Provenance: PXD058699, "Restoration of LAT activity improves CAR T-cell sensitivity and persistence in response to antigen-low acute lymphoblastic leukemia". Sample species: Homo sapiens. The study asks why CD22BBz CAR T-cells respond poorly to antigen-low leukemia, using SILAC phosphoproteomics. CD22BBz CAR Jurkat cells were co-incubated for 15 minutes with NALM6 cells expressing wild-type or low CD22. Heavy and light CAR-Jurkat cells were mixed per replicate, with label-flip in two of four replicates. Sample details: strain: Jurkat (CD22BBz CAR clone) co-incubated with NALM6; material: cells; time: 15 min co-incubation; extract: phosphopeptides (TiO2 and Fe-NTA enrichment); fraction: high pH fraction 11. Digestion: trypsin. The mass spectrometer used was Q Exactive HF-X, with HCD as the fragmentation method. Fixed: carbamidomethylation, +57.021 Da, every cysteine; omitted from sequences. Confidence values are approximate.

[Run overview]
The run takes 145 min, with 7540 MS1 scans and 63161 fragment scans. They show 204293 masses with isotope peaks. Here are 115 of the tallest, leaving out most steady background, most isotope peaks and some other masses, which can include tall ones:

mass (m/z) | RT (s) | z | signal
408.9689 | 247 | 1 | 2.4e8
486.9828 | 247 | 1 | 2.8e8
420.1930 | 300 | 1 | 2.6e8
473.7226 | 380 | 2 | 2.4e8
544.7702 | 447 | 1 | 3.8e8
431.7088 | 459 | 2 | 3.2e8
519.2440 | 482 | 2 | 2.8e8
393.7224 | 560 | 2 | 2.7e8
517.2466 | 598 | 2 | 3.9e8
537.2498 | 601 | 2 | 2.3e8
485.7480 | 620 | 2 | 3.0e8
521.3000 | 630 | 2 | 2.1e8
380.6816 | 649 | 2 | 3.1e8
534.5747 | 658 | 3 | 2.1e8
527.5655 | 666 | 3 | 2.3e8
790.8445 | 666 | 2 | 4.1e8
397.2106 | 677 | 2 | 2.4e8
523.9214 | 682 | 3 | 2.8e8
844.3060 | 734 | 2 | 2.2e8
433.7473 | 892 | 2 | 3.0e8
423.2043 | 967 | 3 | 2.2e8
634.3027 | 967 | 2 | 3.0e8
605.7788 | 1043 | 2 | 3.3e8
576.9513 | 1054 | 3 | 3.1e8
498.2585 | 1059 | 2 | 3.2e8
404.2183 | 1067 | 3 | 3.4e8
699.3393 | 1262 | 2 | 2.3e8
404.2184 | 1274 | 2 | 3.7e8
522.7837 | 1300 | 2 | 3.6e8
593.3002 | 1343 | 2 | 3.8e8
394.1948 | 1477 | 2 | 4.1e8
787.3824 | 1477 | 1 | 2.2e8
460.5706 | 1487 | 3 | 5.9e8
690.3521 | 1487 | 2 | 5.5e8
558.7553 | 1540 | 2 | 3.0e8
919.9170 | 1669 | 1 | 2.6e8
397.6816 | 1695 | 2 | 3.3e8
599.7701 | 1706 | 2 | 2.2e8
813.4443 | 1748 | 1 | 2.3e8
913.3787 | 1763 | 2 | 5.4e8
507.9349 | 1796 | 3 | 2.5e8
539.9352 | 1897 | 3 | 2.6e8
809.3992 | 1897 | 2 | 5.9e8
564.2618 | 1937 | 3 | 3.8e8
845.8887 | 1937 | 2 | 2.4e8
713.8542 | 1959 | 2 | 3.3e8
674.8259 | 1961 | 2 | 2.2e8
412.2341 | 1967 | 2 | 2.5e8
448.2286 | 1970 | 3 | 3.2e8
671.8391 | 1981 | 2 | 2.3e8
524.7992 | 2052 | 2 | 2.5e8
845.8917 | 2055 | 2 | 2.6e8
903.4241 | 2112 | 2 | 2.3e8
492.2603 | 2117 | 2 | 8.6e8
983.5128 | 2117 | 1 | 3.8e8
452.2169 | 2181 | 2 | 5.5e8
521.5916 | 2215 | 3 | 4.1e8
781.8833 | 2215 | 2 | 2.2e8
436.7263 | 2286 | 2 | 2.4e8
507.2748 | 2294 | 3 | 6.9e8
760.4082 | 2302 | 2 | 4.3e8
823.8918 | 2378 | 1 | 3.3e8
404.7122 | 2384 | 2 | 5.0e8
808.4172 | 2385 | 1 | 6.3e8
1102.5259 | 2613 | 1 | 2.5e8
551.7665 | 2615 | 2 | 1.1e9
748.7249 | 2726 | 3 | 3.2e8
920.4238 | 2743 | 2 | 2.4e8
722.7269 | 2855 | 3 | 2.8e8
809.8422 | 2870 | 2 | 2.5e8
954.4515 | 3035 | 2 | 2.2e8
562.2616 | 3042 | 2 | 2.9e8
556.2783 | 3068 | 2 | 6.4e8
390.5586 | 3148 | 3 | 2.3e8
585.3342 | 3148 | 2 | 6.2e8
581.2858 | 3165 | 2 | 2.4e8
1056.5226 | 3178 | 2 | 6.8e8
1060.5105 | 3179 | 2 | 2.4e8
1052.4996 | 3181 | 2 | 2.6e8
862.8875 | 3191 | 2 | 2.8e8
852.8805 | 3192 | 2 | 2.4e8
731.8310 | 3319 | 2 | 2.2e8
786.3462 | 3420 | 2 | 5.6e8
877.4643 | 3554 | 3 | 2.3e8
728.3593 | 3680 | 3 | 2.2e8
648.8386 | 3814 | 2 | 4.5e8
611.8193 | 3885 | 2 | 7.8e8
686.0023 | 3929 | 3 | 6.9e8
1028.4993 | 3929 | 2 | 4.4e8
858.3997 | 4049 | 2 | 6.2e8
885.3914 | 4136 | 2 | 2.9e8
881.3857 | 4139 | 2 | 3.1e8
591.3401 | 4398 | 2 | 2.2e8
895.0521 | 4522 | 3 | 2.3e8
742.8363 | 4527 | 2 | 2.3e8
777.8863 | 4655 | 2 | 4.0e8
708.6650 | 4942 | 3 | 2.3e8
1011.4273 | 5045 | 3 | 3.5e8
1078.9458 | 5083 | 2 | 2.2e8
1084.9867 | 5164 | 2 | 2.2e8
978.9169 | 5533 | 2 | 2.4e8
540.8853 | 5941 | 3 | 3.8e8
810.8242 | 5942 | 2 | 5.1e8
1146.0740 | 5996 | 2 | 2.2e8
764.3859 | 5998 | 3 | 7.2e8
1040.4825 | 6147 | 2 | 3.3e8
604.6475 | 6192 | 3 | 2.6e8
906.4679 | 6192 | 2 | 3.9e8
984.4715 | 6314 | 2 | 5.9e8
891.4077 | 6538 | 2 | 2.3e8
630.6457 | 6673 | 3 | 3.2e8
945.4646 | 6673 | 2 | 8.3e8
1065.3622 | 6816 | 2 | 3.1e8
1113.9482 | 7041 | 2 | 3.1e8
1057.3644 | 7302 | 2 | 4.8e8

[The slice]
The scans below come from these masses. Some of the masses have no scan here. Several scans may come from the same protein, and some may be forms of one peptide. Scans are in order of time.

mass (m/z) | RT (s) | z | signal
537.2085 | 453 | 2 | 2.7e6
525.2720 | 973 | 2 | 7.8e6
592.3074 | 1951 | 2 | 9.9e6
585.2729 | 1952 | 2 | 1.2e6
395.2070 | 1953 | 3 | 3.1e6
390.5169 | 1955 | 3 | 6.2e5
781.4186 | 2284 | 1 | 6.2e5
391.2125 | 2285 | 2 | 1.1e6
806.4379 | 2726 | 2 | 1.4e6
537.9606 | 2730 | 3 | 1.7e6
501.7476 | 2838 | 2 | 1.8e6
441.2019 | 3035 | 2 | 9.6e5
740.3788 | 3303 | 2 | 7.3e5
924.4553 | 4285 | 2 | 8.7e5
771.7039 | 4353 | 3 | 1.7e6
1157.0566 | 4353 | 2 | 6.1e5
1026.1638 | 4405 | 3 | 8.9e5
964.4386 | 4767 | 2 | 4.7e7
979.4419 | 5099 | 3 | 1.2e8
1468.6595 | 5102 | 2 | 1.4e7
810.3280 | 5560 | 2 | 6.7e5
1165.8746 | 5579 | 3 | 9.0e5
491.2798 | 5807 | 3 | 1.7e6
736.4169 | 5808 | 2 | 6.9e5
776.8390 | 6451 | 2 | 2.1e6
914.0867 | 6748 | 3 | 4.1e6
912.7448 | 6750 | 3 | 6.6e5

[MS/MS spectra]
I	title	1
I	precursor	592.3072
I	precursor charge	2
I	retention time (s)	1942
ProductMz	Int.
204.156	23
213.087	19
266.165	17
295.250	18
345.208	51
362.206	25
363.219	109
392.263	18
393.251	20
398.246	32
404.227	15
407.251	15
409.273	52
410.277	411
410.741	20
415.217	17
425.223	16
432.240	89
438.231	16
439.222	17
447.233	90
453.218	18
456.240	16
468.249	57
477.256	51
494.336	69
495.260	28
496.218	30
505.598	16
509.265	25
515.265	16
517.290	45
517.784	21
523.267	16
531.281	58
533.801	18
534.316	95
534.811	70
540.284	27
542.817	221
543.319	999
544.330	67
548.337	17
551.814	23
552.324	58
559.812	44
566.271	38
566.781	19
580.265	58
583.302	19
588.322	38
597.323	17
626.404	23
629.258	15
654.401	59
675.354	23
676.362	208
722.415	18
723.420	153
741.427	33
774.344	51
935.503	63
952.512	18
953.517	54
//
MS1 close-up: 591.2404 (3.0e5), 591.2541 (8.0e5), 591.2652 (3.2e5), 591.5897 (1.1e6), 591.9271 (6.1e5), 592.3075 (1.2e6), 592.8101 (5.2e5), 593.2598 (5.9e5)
First choice: R[Label:13C(6)]K[Label:2H(4)]DPFS[Phospho]PDK[Label:2H(4)], confident
Ions assigned: 213.09 internal DP, 266.17 y2, 295.25 b2, 345.21 y3-H2O, 363.22 y3, 392.26 b3-H2O, 393.25 b3-NH3, 410.28 b3, 410.74 b7-H3PO4²⁺, 432.24 y4-H3PO4, 468.25 b8-H3PO4²⁺, 543.32 prec-H3PO4²⁺, 583.30 prec-H2O²⁺, 626.40 a5, 654.40 b5, 676.36 y6-H3PO4, 723.42 b6-H3PO4, 774.34 y6, 935.50 b8-H3PO4

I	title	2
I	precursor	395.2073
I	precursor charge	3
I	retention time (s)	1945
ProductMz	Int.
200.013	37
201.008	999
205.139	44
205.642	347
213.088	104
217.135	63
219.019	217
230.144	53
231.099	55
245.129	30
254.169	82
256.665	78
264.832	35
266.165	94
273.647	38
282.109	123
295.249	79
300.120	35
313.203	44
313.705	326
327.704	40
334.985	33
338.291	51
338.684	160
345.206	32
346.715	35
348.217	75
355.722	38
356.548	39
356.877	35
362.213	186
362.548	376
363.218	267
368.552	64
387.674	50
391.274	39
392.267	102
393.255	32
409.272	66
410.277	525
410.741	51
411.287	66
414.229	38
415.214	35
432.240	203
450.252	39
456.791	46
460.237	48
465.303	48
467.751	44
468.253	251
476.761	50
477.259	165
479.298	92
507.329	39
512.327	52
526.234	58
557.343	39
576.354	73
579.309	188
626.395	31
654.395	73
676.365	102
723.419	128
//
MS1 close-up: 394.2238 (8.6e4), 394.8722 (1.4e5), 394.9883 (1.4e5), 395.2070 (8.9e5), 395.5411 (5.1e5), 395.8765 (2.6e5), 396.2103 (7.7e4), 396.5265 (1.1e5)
The same neutral mass as scan 1, in a different charge state and at about the same time. The peaks in common include scan 1's b2, b3, b5, y2 and y3.
First choice: R[Label:13C(6)]K[Label:2H(4)]DPFS[Phospho]PDK[Label:2H(4)], confident
Ions assigned: 205.64 b3²⁺, 213.09 internal DP, 217.14 internal PF-CO, 245.13 internal PF, 254.17 b4²⁺, 266.17 y2, 295.25 b2, 327.70 b5²⁺, 338.68 y6-H3PO4²⁺, 345.21 y3-H2O, 362.21 b6-H3PO4²⁺, 362.55 prec-H3PO4³⁺, 363.22 y3, 387.67 y6²⁺, 392.27 b3-H2O, 410.28 b3, 410.74 b7-H3PO4²⁺, 432.24 y4-H3PO4, 468.25 b8-H3PO4²⁺, 507.33 b4, 579.31 y5-H3PO4, 654.40 b5, 676.37 y6-H3PO4, 723.42 b6-H3PO4

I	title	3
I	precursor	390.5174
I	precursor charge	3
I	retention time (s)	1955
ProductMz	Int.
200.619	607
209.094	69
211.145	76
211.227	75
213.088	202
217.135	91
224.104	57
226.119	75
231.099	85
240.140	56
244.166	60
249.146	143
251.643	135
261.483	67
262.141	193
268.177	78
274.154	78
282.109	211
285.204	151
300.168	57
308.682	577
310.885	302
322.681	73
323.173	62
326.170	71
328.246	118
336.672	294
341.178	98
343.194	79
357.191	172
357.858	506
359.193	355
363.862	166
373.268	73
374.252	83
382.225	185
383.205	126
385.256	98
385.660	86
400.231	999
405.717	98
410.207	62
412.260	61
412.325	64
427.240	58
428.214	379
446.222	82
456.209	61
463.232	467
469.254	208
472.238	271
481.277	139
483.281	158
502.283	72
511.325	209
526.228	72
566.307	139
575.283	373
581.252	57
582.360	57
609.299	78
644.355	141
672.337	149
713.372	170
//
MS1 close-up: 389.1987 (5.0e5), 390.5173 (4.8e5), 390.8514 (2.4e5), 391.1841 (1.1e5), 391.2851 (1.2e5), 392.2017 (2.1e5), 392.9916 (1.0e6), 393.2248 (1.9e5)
First choice: RKDPFS[Phospho]PDK, confident
Ions assigned: 200.62 b3²⁺, 213.09 internal DP, 240.14 b4-H2O²⁺, 249.15 b4²⁺, 262.14 y2, 268.18 b2-NH3, 285.20 b2, 322.68 b5²⁺, 336.67 y6-H3PO4²⁺, 357.19 b6-H3PO4²⁺, 357.86 prec-H3PO4³⁺, 359.19 y3, 382.23 b3-H2O, 383.21 b3-NH3, 385.66 y6²⁺, 400.23 b3, 405.72 b7-H3PO4²⁺, 428.21 y4-H3PO4, 463.23 b8-H3PO4²⁺, 575.28 y5-H3PO4, 644.36 b5, 672.34 y6-H3PO4, 713.37 b6-H3PO4

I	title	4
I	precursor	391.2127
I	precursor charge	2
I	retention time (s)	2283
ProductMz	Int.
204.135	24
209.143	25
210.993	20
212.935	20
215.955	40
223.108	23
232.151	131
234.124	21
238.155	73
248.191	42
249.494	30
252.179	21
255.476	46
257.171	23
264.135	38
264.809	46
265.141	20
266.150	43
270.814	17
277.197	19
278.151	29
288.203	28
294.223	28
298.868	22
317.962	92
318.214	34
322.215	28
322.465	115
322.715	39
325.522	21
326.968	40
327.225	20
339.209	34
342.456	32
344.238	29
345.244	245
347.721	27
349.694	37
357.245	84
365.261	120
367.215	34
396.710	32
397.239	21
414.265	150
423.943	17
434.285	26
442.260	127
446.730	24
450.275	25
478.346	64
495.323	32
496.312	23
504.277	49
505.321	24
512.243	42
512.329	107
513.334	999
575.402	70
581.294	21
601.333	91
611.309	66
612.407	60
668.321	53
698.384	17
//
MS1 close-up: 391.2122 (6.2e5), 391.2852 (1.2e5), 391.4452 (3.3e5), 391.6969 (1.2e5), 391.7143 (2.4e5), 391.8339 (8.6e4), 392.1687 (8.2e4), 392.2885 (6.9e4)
First choice: AVVS[Phospho]PPK[Label:2H(4)], confident
Ions assigned: 248.19 y2, 257.17 y5-H3PO4²⁺, 339.21 b4-H3PO4, 345.24 y3, 414.27 y4-H3PO4, 512.24 y4, 513.33 y5-H3PO4, 611.31 y5, 612.41 y6-H3PO4

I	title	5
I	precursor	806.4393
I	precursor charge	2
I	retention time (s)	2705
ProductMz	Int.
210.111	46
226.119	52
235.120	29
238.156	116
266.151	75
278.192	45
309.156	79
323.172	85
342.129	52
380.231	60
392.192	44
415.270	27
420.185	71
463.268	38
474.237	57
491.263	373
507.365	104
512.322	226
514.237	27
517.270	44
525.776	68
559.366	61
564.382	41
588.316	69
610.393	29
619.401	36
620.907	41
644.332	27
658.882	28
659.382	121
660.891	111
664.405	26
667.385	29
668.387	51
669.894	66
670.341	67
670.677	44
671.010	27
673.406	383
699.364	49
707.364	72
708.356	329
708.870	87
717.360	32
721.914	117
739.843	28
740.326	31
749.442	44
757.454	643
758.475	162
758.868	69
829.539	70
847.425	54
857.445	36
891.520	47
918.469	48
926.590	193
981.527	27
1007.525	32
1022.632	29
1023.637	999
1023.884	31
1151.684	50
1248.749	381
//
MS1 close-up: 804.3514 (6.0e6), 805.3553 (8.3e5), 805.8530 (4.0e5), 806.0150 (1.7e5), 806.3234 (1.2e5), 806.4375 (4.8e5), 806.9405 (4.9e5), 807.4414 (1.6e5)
First choice: VS[Phospho]PPQPPPPQPPR[Label:13C(6)]K[Label:2H(4)], confident
Ions assigned: 226.12 internal PQ, 266.15 b3-H3PO4, 323.17 internal PPQ, 415.27 y7²⁺, 491.26 b5-H3PO4, 507.37 y4, 512.32 y9²⁺, 588.32 b6-H3PO4, 673.41 y12²⁺, 757.45 prec-H3PO4²⁺, 829.54 y7, 926.59 y8, 1007.53 b10-H3PO4, 1023.64 y9, 1151.68 y10, 1248.75 y11

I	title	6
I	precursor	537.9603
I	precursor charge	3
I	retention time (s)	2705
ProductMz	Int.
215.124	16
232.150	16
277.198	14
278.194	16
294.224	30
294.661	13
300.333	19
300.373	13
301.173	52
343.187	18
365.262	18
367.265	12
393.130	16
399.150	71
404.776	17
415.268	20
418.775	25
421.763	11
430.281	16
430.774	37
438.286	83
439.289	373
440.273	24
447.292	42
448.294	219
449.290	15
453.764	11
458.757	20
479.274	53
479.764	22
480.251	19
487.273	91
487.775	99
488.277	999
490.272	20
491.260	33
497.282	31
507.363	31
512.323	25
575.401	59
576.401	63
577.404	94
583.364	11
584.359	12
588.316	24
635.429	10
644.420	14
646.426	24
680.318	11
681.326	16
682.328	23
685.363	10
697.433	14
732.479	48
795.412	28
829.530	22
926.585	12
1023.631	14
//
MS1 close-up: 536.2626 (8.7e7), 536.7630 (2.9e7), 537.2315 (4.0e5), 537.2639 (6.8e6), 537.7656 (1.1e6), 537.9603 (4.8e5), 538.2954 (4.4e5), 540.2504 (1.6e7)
Same neutral mass as scan 5, in a different charge state and at about the same time. Shared peaks include that scan's y4, y7, y7²⁺, y8, y9 and y9²⁺.
First choice: VS[Phospho]PPQPPPPQPPR[Label:13C(6)]K[Label:2H(4)], fairly confident
Ions assigned: 415.27 y7²⁺, 491.26 b5-H3PO4, 507.36 y4, 512.32 y9²⁺, 588.32 b6-H3PO4, 635.43 y5, 685.36 b7-H3PO4, 732.48 y6, 829.53 y7, 926.59 y8, 1023.63 y9

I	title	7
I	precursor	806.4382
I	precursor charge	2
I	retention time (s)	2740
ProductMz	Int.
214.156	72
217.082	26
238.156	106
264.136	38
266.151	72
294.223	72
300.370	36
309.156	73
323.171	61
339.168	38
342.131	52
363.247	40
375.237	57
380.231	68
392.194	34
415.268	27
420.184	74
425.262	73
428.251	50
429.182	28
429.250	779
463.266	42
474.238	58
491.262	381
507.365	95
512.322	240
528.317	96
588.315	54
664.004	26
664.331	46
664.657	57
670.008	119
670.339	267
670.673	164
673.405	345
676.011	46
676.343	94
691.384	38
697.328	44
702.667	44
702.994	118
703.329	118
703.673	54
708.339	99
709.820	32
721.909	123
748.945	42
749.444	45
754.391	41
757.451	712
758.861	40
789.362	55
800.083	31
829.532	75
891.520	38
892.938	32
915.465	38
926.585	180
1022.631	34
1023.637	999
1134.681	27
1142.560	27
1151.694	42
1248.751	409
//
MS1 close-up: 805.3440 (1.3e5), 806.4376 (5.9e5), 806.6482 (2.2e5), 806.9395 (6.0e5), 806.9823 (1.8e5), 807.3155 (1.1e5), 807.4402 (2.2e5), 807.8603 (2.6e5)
Same precursor as scan 5. The peaks in common include that scan's y7, y7²⁺, y8, y9, y9²⁺, y10, y11 and y12²⁺.
First choice: VS[Phospho]PPQPPPPQPPR[Label:13C(6)]K[Label:2H(4)], confident
Ions assigned: 266.15 b3-H3PO4, 323.17 internal PPQ, 415.27 y7²⁺, 491.26 b5-H3PO4, 507.37 y4, 512.32 y9²⁺, 588.32 b6-H3PO4, 673.41 y12²⁺, 757.45 prec-H3PO4²⁺, 829.53 y7, 926.59 y8, 1023.64 y9, 1151.69 y10, 1248.75 y11

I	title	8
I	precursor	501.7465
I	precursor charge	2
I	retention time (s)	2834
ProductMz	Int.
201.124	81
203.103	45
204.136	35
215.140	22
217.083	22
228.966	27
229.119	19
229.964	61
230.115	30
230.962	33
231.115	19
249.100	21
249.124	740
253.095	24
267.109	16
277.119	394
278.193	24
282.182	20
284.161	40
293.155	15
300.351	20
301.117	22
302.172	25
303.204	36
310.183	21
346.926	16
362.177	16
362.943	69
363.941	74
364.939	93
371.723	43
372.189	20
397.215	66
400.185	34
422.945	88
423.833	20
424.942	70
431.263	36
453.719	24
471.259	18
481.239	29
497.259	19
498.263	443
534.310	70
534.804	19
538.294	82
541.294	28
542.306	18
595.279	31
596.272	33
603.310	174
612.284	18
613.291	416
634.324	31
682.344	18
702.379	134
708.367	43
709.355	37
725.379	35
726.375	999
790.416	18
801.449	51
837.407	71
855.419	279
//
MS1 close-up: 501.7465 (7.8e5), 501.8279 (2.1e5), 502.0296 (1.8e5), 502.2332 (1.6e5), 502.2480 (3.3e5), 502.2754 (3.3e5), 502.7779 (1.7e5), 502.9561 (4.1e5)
First choice: FELDTSER[Label:13C(6)], confident
Ions assigned: 201.12 internal LD-CO, 217.08 internal DT, 229.12 internal LD, 249.12 a2, 277.12 b2, 293.16 y2-NH3, 310.18 y2, 372.19 b3-H2O, 397.22 y3, 481.24 y4-NH3, 498.26 y4, 595.28 y5-H2O, 613.29 y5, 708.37 y6-H2O, 709.36 y6-NH3, 726.38 y6, 837.41 y7-H2O, 855.42 y7

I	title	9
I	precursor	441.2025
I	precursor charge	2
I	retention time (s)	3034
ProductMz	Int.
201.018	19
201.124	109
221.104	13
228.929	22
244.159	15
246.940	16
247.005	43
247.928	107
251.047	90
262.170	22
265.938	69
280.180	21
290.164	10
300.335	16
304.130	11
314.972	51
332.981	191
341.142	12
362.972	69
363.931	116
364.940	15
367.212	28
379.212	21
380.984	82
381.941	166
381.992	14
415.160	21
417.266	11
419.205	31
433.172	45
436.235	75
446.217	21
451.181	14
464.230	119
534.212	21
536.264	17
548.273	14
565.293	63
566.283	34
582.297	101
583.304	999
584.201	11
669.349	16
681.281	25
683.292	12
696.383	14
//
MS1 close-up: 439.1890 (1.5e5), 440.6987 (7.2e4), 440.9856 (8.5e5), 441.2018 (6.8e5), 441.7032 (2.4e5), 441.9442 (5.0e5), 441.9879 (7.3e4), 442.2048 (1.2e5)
First choice: SIFS[Phospho]SEK[Label:2H(4)], fairly confident; alternatively SIFSS[Phospho]EK[Label:2H(4)], doubtful
Ions assigned for the first candidate: 201.12 b2, 262.17 y2-H2O, 280.18 y2, 341.14 y5²⁺, 367.21 y3, 436.24 y4-H3PO4, 534.21 y4, 583.30 y5-H3PO4, 681.28 y5, 696.38 y6-H3PO4

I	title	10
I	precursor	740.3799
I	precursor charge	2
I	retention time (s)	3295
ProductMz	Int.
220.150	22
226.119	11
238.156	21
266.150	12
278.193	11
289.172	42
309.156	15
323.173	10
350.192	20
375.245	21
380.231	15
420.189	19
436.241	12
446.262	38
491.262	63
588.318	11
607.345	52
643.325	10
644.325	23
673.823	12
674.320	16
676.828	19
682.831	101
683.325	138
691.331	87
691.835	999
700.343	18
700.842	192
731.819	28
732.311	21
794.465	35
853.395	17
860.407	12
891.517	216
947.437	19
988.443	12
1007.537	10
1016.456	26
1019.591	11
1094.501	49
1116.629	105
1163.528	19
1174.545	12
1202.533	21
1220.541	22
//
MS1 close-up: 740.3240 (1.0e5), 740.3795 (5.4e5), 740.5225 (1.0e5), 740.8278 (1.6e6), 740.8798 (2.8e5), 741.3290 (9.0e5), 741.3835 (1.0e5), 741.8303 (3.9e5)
Against scan 6, this peptide measures about 132.11 Da lighter. Moved by the same mass, divided by the ion's charge: scan 6's y4 to 375.25 (y3 here), y8 to 794.47 (y7 here), y9 to 891.52 (y8 here), y9²⁺ to 446.26 (y8²⁺ here).
First choice: VS[Phospho]PPQPPPPQPPR[Label:13C(6)], confident
Ions assigned: 266.15 b3-H3PO4, 278.19 y2, 323.17 internal PPQ, 375.25 y3, 446.26 y8²⁺, 491.26 b5-H3PO4, 588.32 b6-H3PO4, 607.35 y11²⁺, 794.47 y7, 891.52 y8, 1007.54 b10-H3PO4, 1116.63 y10

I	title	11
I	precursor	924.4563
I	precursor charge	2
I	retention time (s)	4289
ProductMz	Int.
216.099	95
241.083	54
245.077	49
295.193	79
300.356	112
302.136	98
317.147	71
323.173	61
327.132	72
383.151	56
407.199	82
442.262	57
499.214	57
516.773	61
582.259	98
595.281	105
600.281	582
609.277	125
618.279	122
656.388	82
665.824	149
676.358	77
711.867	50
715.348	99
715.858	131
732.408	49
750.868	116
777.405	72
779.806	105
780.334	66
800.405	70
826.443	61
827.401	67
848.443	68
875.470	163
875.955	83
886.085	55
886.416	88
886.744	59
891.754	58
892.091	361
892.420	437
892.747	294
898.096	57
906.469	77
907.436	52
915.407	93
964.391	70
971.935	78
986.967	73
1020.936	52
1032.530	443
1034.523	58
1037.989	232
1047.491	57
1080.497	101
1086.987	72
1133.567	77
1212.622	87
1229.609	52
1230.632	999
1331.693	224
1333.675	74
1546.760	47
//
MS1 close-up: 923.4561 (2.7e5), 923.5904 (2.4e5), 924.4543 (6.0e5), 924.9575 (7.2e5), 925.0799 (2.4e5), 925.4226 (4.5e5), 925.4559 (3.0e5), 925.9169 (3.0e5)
First choice: TAESQTPTPSATSFFSGK[Label:2H(4)], confident
Ions assigned: 295.19 y3, 302.14 b3, 317.15 internal SQT, 442.26 y4, 499.21 b5-H2O, 516.77 y10²⁺, 618.28 b6, 676.36 y6, 777.41 y7, 848.44 y8, 1032.53 y10, 1133.57 y11, 1212.62 y12-H2O, 1230.63 y12, 1331.69 y13, 1546.76 y15

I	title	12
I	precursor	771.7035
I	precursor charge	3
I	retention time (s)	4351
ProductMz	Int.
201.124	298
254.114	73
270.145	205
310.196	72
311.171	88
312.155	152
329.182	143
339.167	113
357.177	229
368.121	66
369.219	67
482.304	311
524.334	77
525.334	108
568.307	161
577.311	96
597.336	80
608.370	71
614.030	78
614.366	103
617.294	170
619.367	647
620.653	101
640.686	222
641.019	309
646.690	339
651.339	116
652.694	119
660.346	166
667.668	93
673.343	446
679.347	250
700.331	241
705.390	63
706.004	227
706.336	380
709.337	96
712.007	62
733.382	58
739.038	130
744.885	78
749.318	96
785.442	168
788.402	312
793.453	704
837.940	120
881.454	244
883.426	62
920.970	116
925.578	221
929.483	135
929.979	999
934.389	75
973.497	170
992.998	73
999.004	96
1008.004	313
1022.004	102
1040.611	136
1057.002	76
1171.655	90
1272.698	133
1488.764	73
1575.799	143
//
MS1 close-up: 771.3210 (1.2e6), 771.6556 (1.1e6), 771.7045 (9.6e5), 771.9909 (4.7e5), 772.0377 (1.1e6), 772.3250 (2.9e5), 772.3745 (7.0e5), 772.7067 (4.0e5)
First choice: SIS[Phospho]SPSVSSETMDK[Label:2H(4)]PVDLSTR[Label:13C(6)], fairly confident; alternatively SISS[Phospho]PSVSSETMDK[Label:2H(4)]PVDLSTR[Label:13C(6)], doubtful
Ions assigned for the first candidate: 201.12 b2, 270.15 b3-H3PO4, 312.16 internal PVD, 357.18 b4-H3PO4, 368.12 b3, 369.22 y3, 482.30 y4, 577.31 y10-H2O²⁺, 597.34 y5, 739.04 prec-H3PO4³⁺, 744.89 y13²⁺, 788.40 y14²⁺, 793.45 y7, 837.94 y15²⁺, 881.45 y16²⁺, 920.97 y17-H2O²⁺, 925.58 y8, 929.98 y17²⁺, 973.50 y18²⁺, 1008.00 y19-H3PO4²⁺, 1040.61 y9, 1057.00 y19²⁺, 1171.66 y10, 1272.70 y11, 1488.76 y13, 1575.80 y14

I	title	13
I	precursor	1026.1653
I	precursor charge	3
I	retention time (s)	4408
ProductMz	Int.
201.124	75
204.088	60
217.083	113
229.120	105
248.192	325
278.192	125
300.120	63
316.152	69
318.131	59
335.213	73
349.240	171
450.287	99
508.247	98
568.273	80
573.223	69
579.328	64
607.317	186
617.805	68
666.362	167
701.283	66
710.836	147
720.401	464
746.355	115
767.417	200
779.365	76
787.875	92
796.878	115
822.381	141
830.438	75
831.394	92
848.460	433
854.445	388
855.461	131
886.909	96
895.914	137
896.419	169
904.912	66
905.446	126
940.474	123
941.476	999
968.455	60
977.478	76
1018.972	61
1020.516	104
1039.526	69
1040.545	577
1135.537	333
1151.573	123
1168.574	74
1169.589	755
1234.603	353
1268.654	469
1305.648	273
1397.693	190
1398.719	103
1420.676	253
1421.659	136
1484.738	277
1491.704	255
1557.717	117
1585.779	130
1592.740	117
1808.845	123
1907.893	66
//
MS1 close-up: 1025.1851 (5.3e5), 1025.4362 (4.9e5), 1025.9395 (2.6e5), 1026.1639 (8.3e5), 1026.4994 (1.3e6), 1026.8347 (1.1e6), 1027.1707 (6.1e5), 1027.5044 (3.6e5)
First choice: ER[Label:13C(6)]TDVIQGDDVADATSEVEVSSTSETTPK[Label:2H(4)], confident
Ions assigned: 201.12 internal EV-CO, 217.08 internal TD, 229.12 internal EV, 248.19 y2, 300.12 internal TSE-H2O, 316.15 internal TDV, 318.13 internal TSE, 349.24 y3, 450.29 y4, 508.25 b4, 568.27 b10²⁺, 579.33 y5, 607.32 b5, 617.81 b11²⁺, 666.36 y6, 710.84 b13²⁺, 720.40 b6, 746.36 b14²⁺, 767.42 y7, 787.88 b15-H2O²⁺, 796.88 b15²⁺, 830.44 b7-H2O, 831.39 b16-H2O²⁺, 848.46 b7, 854.45 y8, 895.91 b17-H2O²⁺, 896.42 b17-NH3²⁺, 904.91 b17²⁺, 941.48 y9, 1018.97 b19²⁺, 1020.52 b9, 1040.55 y10, 1135.54 b10, 1151.57 y11-H2O, 1169.59 y11, 1234.60 b11, 1268.65 y12, 1305.65 b12, 1397.69 y13, 1420.68 b13, 1484.74 y14, 1491.70 b14, 1585.78 y15, 1592.74 b15, 1808.85 b17, 1907.89 b18

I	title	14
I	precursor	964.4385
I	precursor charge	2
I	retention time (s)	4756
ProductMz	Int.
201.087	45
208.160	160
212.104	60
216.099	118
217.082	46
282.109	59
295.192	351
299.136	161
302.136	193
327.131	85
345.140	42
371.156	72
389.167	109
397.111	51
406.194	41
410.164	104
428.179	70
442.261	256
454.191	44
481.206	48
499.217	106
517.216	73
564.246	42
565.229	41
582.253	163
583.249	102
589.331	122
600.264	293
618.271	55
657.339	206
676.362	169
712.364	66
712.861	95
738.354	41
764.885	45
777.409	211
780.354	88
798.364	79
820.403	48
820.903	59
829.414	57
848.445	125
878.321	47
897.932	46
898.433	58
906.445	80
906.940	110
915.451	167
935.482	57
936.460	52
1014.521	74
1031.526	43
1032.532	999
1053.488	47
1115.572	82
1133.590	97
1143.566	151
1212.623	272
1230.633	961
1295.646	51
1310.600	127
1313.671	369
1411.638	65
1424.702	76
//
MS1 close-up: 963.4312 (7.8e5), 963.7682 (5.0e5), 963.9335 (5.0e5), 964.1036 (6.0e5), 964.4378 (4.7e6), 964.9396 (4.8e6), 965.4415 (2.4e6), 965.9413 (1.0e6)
Against scan 11, the neutral mass is about 79.96 Da heavier. Recurring here: scan 11's b3, b6, y3, y4, y6, y7, y8 and y10. Shifted by that mass: that scan's y12 to 1310.60, y13 to 1411.64.
First choice: TAESQTPT[Phospho]PSATSFFSGK[Label:2H(4)], leaning; alternatively TAESQT[Phospho]PTPSATSFFSGK[Label:2H(4)], doubtful
Ions assigned for the first candidate: 201.09 internal AE, 208.16 y2, 216.10 internal SQ, 217.08 internal ES, 295.19 y3, 302.14 b3, 327.13 internal ESQ-H2O, 345.14 internal ESQ, 371.16 b4-H2O, 389.17 b4, 442.26 y4, 499.22 b5-H2O, 589.33 y5, 600.26 b6-H2O, 618.27 b6, 657.34 y13-H3PO4²⁺, 676.36 y6, 764.89 y15-H3PO4²⁺, 777.41 y7, 798.36 b8-H3PO4, 848.45 y8, 915.45 prec-H3PO4²⁺, 935.48 y9, 1014.52 y10-H2O, 1032.53 y10, 1053.49 b11-H3PO4, 1115.57 y11-H3PO4, 1212.62 y12-H3PO4, 1310.60 y12, 1313.67 y13-H3PO4, 1411.64 y13

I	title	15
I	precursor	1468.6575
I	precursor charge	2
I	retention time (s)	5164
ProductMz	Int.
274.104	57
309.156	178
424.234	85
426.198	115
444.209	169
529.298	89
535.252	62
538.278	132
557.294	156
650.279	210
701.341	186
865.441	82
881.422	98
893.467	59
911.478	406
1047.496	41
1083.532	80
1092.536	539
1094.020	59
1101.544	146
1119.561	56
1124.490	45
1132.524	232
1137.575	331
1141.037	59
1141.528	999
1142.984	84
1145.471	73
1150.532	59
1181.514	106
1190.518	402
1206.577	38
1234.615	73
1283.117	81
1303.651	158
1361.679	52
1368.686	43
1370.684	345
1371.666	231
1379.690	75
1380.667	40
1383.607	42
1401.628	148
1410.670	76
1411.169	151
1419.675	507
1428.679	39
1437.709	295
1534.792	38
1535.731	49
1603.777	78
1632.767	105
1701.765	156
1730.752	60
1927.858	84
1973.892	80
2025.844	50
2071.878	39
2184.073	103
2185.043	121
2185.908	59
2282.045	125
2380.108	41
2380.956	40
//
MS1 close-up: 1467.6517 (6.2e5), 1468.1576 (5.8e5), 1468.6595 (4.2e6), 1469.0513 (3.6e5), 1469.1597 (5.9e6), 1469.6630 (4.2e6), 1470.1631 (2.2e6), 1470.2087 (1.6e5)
First choice: TGDLGIPPNPEDR[Label:13C(6)]S[Phospho]PS[Phospho]PEPIYNSEGK[Label:2H(4)], confident
Ions assigned: 274.10 b3, 309.16 internal PPN, 424.23 y4, 426.20 b5-H2O, 444.21 b5, 529.30 a6, 535.25 internal PPNPE, 538.28 y5, 557.29 b6, 650.28 internal PPNPED, 701.34 y6, 865.44 b9, 893.47 y8-H2O, 911.48 y8, 1119.56 y10-H2O, 1137.58 y10, 1141.53 y20-H3PO4²⁺, 1181.51 y20-H2O²⁺, 1190.52 y20²⁺, 1206.58 b12, 1283.12 y23-H3PO4²⁺, 1303.65 y12-H3PO4, 1368.69 b13, 1383.61 y12-H2O, 1401.63 y12, 1419.68 prec-H3PO4²⁺, 1437.71 b14-H3PO4, 1701.77 b16-H3PO4, 1730.75 y14, 1927.86 b18-H3PO4, 1973.89 y17-H3PO4, 2025.84 b18, 2071.88 y17, 2185.91 y18, 2282.05 y20-H3PO4

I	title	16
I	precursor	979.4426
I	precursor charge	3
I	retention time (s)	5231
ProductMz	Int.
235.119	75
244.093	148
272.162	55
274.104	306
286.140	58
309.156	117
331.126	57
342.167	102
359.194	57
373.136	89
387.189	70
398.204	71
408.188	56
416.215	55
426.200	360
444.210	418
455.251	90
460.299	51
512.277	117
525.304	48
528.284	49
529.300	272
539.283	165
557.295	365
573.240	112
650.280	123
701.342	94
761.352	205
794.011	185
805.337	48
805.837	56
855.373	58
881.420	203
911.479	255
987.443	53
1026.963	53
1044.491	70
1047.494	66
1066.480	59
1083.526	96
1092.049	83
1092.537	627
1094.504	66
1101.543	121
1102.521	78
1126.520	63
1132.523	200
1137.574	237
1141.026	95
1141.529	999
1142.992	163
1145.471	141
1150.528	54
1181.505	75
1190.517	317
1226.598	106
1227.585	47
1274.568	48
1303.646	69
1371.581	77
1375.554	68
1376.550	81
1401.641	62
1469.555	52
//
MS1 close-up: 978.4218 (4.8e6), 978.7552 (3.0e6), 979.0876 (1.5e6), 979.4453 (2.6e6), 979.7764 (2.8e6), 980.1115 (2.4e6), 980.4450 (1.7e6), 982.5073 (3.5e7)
Same neutral mass as scan 15, in a different charge state. The peaks in common include that scan's b3, b5, b6, y6, y8, y10 and y20²⁺.
First choice: TGDLGIPPNPEDR[Label:13C(6)]S[Phospho]PS[Phospho]PEPIYNSEGK[Label:2H(4)], fairly confident
Ions assigned: 274.10 b3, 286.14 internal GDL, 309.16 internal PPN, 331.13 internal NSE, 342.17 y6-H2O²⁺, 359.19 a4, 387.19 b4, 416.22 a5, 426.20 b5-H2O, 444.21 b5, 529.30 a6, 539.28 b6-H2O, 557.30 b6, 650.28 internal PPNPED, 701.34 y6, 911.48 y8, 987.44 y17-H3PO4²⁺, 1137.57 y10, 1141.53 y20-H3PO4²⁺, 1181.51 y20-H2O²⁺, 1190.52 y20²⁺, 1303.65 y12-H3PO4

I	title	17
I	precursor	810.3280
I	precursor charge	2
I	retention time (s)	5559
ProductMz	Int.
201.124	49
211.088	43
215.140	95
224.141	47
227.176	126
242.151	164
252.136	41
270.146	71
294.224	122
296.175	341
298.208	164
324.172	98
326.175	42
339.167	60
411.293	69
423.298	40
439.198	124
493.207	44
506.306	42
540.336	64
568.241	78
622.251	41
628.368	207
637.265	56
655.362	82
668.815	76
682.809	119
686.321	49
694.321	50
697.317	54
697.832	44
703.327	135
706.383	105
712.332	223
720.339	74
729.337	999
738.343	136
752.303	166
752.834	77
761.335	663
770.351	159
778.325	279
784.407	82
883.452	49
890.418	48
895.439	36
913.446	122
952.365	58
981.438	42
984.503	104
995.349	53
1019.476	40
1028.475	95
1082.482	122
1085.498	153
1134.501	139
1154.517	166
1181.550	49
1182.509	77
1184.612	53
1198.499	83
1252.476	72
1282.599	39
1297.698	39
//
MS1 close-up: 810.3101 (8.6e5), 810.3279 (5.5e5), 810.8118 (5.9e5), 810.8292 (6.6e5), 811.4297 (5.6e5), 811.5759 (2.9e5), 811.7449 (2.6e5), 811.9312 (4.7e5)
First choice: unidentified

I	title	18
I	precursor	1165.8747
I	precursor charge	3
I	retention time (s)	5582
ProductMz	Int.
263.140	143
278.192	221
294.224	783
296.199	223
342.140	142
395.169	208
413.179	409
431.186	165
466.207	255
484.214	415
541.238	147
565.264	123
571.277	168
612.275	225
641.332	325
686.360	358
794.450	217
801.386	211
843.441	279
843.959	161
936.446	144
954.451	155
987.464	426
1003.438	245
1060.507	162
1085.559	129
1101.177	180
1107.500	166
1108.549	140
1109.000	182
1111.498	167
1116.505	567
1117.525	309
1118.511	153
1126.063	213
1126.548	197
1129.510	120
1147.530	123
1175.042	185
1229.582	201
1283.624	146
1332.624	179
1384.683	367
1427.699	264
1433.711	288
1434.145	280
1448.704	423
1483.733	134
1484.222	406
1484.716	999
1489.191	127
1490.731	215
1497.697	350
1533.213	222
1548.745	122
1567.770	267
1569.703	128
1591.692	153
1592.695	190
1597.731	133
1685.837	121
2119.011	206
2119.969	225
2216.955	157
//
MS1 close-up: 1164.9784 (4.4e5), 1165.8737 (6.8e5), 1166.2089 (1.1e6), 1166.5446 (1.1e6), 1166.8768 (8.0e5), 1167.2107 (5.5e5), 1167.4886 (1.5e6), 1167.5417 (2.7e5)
First choice: GSGTGAAGASDTTIK[Label:2H(4)]PNPENT[Phospho]GPTLEWDNYDLR[Label:13C(6)], confident
Ions assigned: 294.22 y2, 342.14 b5-H2O, 413.18 b6-H2O, 431.19 b6, 484.21 b7-H2O, 541.24 b8-H2O, 612.28 b9-H2O, 686.36 y5, 801.39 y6, 954.45 y16-H3PO4²⁺, 987.46 y7, 1003.44 y16²⁺, 1109.00 y18²⁺, 1116.51 y8, 1126.06 y19-H3PO4²⁺, 1129.51 b14-H2O, 1147.53 b14, 1175.04 y19²⁺, 1229.58 y9, 1283.62 y22-H3PO4²⁺, 1332.62 y22²⁺, 1384.68 y24-H3PO4²⁺, 1427.70 y11, 1448.70 y26-H3PO4²⁺, 1484.22 y27-H3PO4²⁺, 1484.72 y12, 1489.19 y26-NH3²⁺, 1490.73 b17, 1497.70 y26²⁺, 1533.21 y27²⁺, 1567.77 y13-H3PO4, 1592.70 b31-H2O²⁺, 2119.01 y18-H3PO4, 2216.96 y18

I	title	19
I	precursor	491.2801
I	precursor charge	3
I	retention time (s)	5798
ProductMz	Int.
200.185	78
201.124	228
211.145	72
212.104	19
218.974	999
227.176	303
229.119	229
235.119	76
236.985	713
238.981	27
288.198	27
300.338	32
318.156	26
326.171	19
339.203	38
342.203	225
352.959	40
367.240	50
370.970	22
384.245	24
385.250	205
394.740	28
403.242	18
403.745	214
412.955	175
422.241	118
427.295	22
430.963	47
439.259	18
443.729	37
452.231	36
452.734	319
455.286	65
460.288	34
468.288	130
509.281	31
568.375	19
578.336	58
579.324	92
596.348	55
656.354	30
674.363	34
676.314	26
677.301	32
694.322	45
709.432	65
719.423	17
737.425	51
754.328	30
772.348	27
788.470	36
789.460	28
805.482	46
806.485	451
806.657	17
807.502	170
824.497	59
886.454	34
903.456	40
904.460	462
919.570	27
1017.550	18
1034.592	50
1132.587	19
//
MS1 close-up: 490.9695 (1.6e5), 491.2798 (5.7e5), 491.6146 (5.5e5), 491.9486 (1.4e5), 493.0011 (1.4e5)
First choice: LLLDIPLQT[Phospho]PHK[Label:2H(4)], confident
Ions assigned: 227.18 b2, 288.20 y2, 326.17 internal DIP, 339.20 internal PLQ, 342.20 internal LLD, 367.24 y3-H2O, 385.25 y3, 403.75 y7-H3PO4²⁺, 427.30 a4, 439.26 internal LDIP, 443.73 y7-H2O²⁺, 452.73 y7²⁺, 455.29 b4, 460.29 y8-H3PO4²⁺, 468.29 y4-H3PO4, 509.28 y8²⁺, 568.38 b5, 596.35 y5-H3PO4, 676.31 y5-H2O, 677.30 y5-NH3, 694.32 y5, 709.43 y6-H3PO4, 754.33 internal PLQT[Phospho]PH, 806.49 y7-H3PO4, 886.45 y7-H2O, 904.46 y7, 919.57 y8-H3PO4, 1017.55 y8, 1034.59 y9-H3PO4, 1132.59 y9

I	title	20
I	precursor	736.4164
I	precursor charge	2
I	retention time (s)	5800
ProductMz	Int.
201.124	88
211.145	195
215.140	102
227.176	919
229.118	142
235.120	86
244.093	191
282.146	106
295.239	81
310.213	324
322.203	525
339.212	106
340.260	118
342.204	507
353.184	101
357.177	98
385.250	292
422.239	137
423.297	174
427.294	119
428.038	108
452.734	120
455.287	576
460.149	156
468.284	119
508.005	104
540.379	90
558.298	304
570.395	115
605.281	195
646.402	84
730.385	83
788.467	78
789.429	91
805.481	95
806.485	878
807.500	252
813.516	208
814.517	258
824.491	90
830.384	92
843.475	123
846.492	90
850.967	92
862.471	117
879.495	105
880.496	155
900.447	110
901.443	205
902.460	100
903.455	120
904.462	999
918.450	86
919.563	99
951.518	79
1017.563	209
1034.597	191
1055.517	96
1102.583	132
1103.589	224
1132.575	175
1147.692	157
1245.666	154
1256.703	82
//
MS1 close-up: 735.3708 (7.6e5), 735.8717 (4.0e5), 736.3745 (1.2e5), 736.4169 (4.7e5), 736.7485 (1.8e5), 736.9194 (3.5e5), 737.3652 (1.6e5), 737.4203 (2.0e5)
Same neutral mass as scan 19, in a different charge state and at about the same time. Recurring here: that scan's b2, b4, y3, y7, y7²⁺ and y9.
First choice: LLLDIPLQT[Phospho]PHK[Label:2H(4)], confident
Ions assigned: 201.12 internal LD-CO, 211.15 internal IP, 227.18 b2, 229.12 internal LD, 235.12 internal PH, 340.26 b3, 342.20 internal LLD, 385.25 y3, 427.29 a4, 452.73 y7²⁺, 455.29 b4, 468.28 y4-H3PO4, 806.49 y7-H3PO4, 904.46 y7, 919.56 y8-H3PO4, 1034.60 y9-H3PO4, 1132.58 y9, 1245.67 y10

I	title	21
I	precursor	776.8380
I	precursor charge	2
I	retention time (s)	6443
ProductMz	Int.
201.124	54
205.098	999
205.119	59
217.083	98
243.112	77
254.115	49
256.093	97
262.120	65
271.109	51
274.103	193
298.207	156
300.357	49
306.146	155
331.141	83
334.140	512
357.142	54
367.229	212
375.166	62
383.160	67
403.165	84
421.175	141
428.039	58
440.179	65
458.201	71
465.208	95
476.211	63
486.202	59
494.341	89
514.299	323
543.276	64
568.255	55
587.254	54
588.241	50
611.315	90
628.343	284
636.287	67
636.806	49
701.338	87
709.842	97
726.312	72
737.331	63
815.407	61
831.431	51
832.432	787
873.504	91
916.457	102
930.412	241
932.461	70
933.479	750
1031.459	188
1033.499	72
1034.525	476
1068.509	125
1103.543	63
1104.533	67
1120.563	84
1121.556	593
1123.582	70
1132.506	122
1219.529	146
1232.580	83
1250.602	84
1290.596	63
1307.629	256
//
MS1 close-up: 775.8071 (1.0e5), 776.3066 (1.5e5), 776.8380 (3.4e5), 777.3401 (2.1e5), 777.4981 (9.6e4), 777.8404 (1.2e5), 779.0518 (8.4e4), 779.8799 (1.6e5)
First choice: FGESTTGFNFS[Phospho]FK[Label:2H(4)], confident
Ions assigned: 205.10 b2, 217.08 internal ES, 256.09 internal GES-H2O, 262.12 internal FN, 274.10 internal GES, 298.21 y2, 306.15 a3, 334.14 b3, 367.23 y3-H3PO4, 403.17 b4-H2O, 421.18 b4, 465.21 y3, 514.30 y4-H3PO4, 628.34 y5-H3PO4, 726.31 y5, 832.43 y7-H3PO4, 930.41 y7, 933.48 y8-H3PO4, 1031.46 y8, 1034.53 y9-H3PO4, 1121.56 y10-H3PO4, 1132.51 y9, 1219.53 y10, 1250.60 y11-H3PO4, 1307.63 y12-H3PO4

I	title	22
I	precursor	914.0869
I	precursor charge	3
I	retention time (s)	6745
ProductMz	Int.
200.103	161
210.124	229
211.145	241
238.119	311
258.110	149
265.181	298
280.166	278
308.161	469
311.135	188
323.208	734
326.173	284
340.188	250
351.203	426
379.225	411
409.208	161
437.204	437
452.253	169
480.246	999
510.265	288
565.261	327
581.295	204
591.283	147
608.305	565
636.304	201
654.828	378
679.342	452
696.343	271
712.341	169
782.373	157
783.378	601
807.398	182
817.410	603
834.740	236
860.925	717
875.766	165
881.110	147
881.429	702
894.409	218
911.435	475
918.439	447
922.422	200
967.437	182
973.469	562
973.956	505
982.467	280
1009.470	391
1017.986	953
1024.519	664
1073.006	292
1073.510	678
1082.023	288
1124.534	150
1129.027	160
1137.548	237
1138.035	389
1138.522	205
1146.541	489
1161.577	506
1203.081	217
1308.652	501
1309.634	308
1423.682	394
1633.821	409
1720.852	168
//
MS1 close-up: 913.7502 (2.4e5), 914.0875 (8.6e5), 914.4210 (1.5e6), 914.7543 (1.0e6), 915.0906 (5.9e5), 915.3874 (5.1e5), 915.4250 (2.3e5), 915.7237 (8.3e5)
First choice: AS[Phospho]PLEQAQDSPIDFHLQSWMNNK[Label:2H(4)], confident
Ions assigned: 200.10 internal QA, 211.15 internal PL, 238.12 b3-H3PO4, 258.11 internal EQ, 265.18 y2, 326.17 internal PID, 340.19 internal PLE, 351.20 b4-H3PO4, 379.23 y3, 480.25 b5-H3PO4, 510.27 y4, 581.30 y9²⁺, 608.31 b6-H3PO4, 654.83 y10²⁺, 679.34 b7-H3PO4, 696.34 y5, 712.34 y11²⁺, 783.38 y6, 807.40 b8-H3PO4, 817.41 y13²⁺, 834.74 y21³⁺, 860.93 y14²⁺, 881.43 prec-H3PO4³⁺, 894.41 y7-NH3, 911.44 y7, 918.44 y15²⁺, 922.42 b9-H3PO4, 973.47 y16-H2O²⁺, 982.47 y16²⁺, 1009.47 b10-H3PO4, 1017.99 y17²⁺, 1024.52 y8, 1073.01 y18-H2O²⁺, 1073.51 y18-NH3²⁺, 1082.02 y18²⁺, 1138.04 y19-NH3²⁺, 1146.54 y19²⁺, 1161.58 y9, 1203.08 y20²⁺, 1308.65 y10, 1423.68 y11, 1633.82 y13, 1720.85 y14

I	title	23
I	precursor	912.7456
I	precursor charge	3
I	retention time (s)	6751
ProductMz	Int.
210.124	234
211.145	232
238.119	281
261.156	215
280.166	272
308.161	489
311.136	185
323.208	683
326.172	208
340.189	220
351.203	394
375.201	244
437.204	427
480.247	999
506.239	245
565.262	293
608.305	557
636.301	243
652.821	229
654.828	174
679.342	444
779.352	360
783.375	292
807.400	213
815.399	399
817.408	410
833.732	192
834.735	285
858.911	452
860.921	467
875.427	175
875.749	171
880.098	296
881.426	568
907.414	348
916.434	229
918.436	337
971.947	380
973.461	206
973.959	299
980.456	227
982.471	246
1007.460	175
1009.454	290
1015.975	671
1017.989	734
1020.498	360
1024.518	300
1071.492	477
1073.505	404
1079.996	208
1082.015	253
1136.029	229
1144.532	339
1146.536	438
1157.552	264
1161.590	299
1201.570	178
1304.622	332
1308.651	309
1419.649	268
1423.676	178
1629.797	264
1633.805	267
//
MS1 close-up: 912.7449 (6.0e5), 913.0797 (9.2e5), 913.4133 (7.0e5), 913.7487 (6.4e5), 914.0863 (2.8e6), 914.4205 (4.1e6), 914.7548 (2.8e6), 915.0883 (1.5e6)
Relative to scan 22, this peptide measures about 4.02 Da lighter. Shifted by that mass: that scan's y2 to 261.16, y3 to 375.20, y4 to 506.24, y6 to 779.35, y7 to 907.41.
First choice: AS[Phospho]PLEQAQDSPIDFHLQSWMNNK, confident
Ions assigned: 211.15 internal PL, 238.12 b3-H3PO4, 261.16 y2, 326.17 internal PID, 340.19 internal PLE, 351.20 b4-H3PO4, 375.20 y3, 480.25 b5-H3PO4, 506.24 y4, 608.31 b6-H3PO4, 652.82 y10²⁺, 679.34 b7-H3PO4, 779.35 y6, 807.40 b8-H3PO4, 815.40 y13²⁺, 858.91 y14²⁺, 880.10 prec-H3PO4³⁺, 907.41 y7, 916.43 y15²⁺, 971.95 y16-NH3²⁺, 973.96 b18-H3PO4²⁺, 980.46 y16²⁺, 1007.46 y17-NH3²⁺, 1009.45 b10-H3PO4, 1015.98 y17²⁺, 1020.50 y8, 1071.49 y18-NH3²⁺, 1080.00 y18²⁺, 1136.03 y19-NH3²⁺, 1144.53 y19²⁺, 1157.55 y9, 1304.62 y10, 1419.65 y11, 1629.80 y13

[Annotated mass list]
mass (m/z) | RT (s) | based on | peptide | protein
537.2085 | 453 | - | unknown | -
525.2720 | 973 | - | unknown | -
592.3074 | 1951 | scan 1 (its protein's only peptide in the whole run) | R[Label:13C(6)]K[Label:2H(4)]DPFS[Phospho]PDK[Label:2H(4)] | BRMS1L (rests on one peptide)
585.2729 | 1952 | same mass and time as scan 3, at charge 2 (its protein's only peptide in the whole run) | RKDPFS[Phospho]PDK | BRMS1L (rests on one peptide)
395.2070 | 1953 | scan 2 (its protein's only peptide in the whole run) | R[Label:13C(6)]K[Label:2H(4)]DPFS[Phospho]PDK[Label:2H(4)] | BRMS1L (rests on one peptide)
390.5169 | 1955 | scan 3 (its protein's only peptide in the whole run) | RKDPFS[Phospho]PDK | BRMS1L (rests on one peptide)
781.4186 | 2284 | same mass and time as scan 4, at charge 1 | AVVS[Phospho]PPK[Label:2H(4)] | RANBP2 (or a close relative)
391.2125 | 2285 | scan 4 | AVVS[Phospho]PPK[Label:2H(4)] | RANBP2 (or a close relative)
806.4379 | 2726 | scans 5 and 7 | VS[Phospho]PPQPPPPQPPR[Label:13C(6)]K[Label:2H(4)] | SF1
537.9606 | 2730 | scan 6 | VS[Phospho]PPQPPPPQPPR[Label:13C(6)]K[Label:2H(4)] | SF1
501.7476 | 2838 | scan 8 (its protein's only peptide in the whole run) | FELDTSER[Label:13C(6)] | RPN2 (rests on one peptide)
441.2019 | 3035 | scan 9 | SIFS[Phospho]SEK[Label:2H(4)] (site uncertain) | RANBP2
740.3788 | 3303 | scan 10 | VS[Phospho]PPQPPPPQPPR[Label:13C(6)] | SF1
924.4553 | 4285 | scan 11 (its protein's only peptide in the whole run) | TAESQTPTPSATSFFSGK[Label:2H(4)] | ADAR (rests on one peptide)
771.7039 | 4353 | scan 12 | SIS[Phospho]SPSVSSETMDK[Label:2H(4)]PVDLSTR[Label:13C(6)] (site uncertain) | RANBP2
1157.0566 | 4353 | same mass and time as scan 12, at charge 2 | SIS[Phospho]SPSVSSETMDK[Label:2H(4)]PVDLSTR[Label:13C(6)] (site uncertain) | RANBP2
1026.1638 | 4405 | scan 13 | ER[Label:13C(6)]TDVIQGDDVADATSEVEVSSTSETTPK[Label:2H(4)] | RANBP2
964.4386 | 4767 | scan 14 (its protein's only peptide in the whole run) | TAESQTPT[Phospho]PSATSFFSGK[Label:2H(4)] (site uncertain) | ADAR (rests on one peptide)
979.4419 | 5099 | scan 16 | TGDLGIPPNPEDR[Label:13C(6)]S[Phospho]PS[Phospho]PEPIYNSEGK[Label:2H(4)] | SF1 (or a close relative)
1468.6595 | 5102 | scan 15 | TGDLGIPPNPEDR[Label:13C(6)]S[Phospho]PS[Phospho]PEPIYNSEGK[Label:2H(4)] | SF1 (or a close relative)
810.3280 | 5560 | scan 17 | unknown | -
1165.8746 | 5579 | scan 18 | GSGTGAAGASDTTIK[Label:2H(4)]PNPENT[Phospho]GPTLEWDNYDLR[Label:13C(6)] | RANBP2 (or a close relative)
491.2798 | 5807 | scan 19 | LLLDIPLQT[Phospho]PHK[Label:2H(4)] | RANBP2 (or a close relative)
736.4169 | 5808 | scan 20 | LLLDIPLQT[Phospho]PHK[Label:2H(4)] | RANBP2 (or a close relative)
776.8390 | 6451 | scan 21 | FGESTTGFNFS[Phospho]FK[Label:2H(4)] | RANBP2
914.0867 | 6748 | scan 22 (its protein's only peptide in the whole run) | AS[Phospho]PLEQAQDSPIDFHLQSWMNNK[Label:2H(4)] | CEP192 (rests on one peptide)
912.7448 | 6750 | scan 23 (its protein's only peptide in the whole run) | AS[Phospho]PLEQAQDSPIDFHLQSWMNNK | CEP192 (rests on one peptide)

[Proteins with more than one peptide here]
- Scans 4, 9, 12, 13, 18, 19, 20 and 21: 7 peptides of E3 SUMO-protein ligase RanBP2 (RANBP2, P49792). These scans cover residues 2145-2156, 2198-2230, 2260-2272, 2478-2513, 2523-2529 and 2802-2822 of its 3224 residues. 3 of the peptides could also come from a close relative.
- Scans 5, 6, 7, 10, 15 and 16: 3 peptides of Isoform 5 of Splicing factor 1 (SF1, Q15637-5). These scans cover residues 111-124 and 192-217 of its 673 residues. 1 of the peptides could also come from a close relative.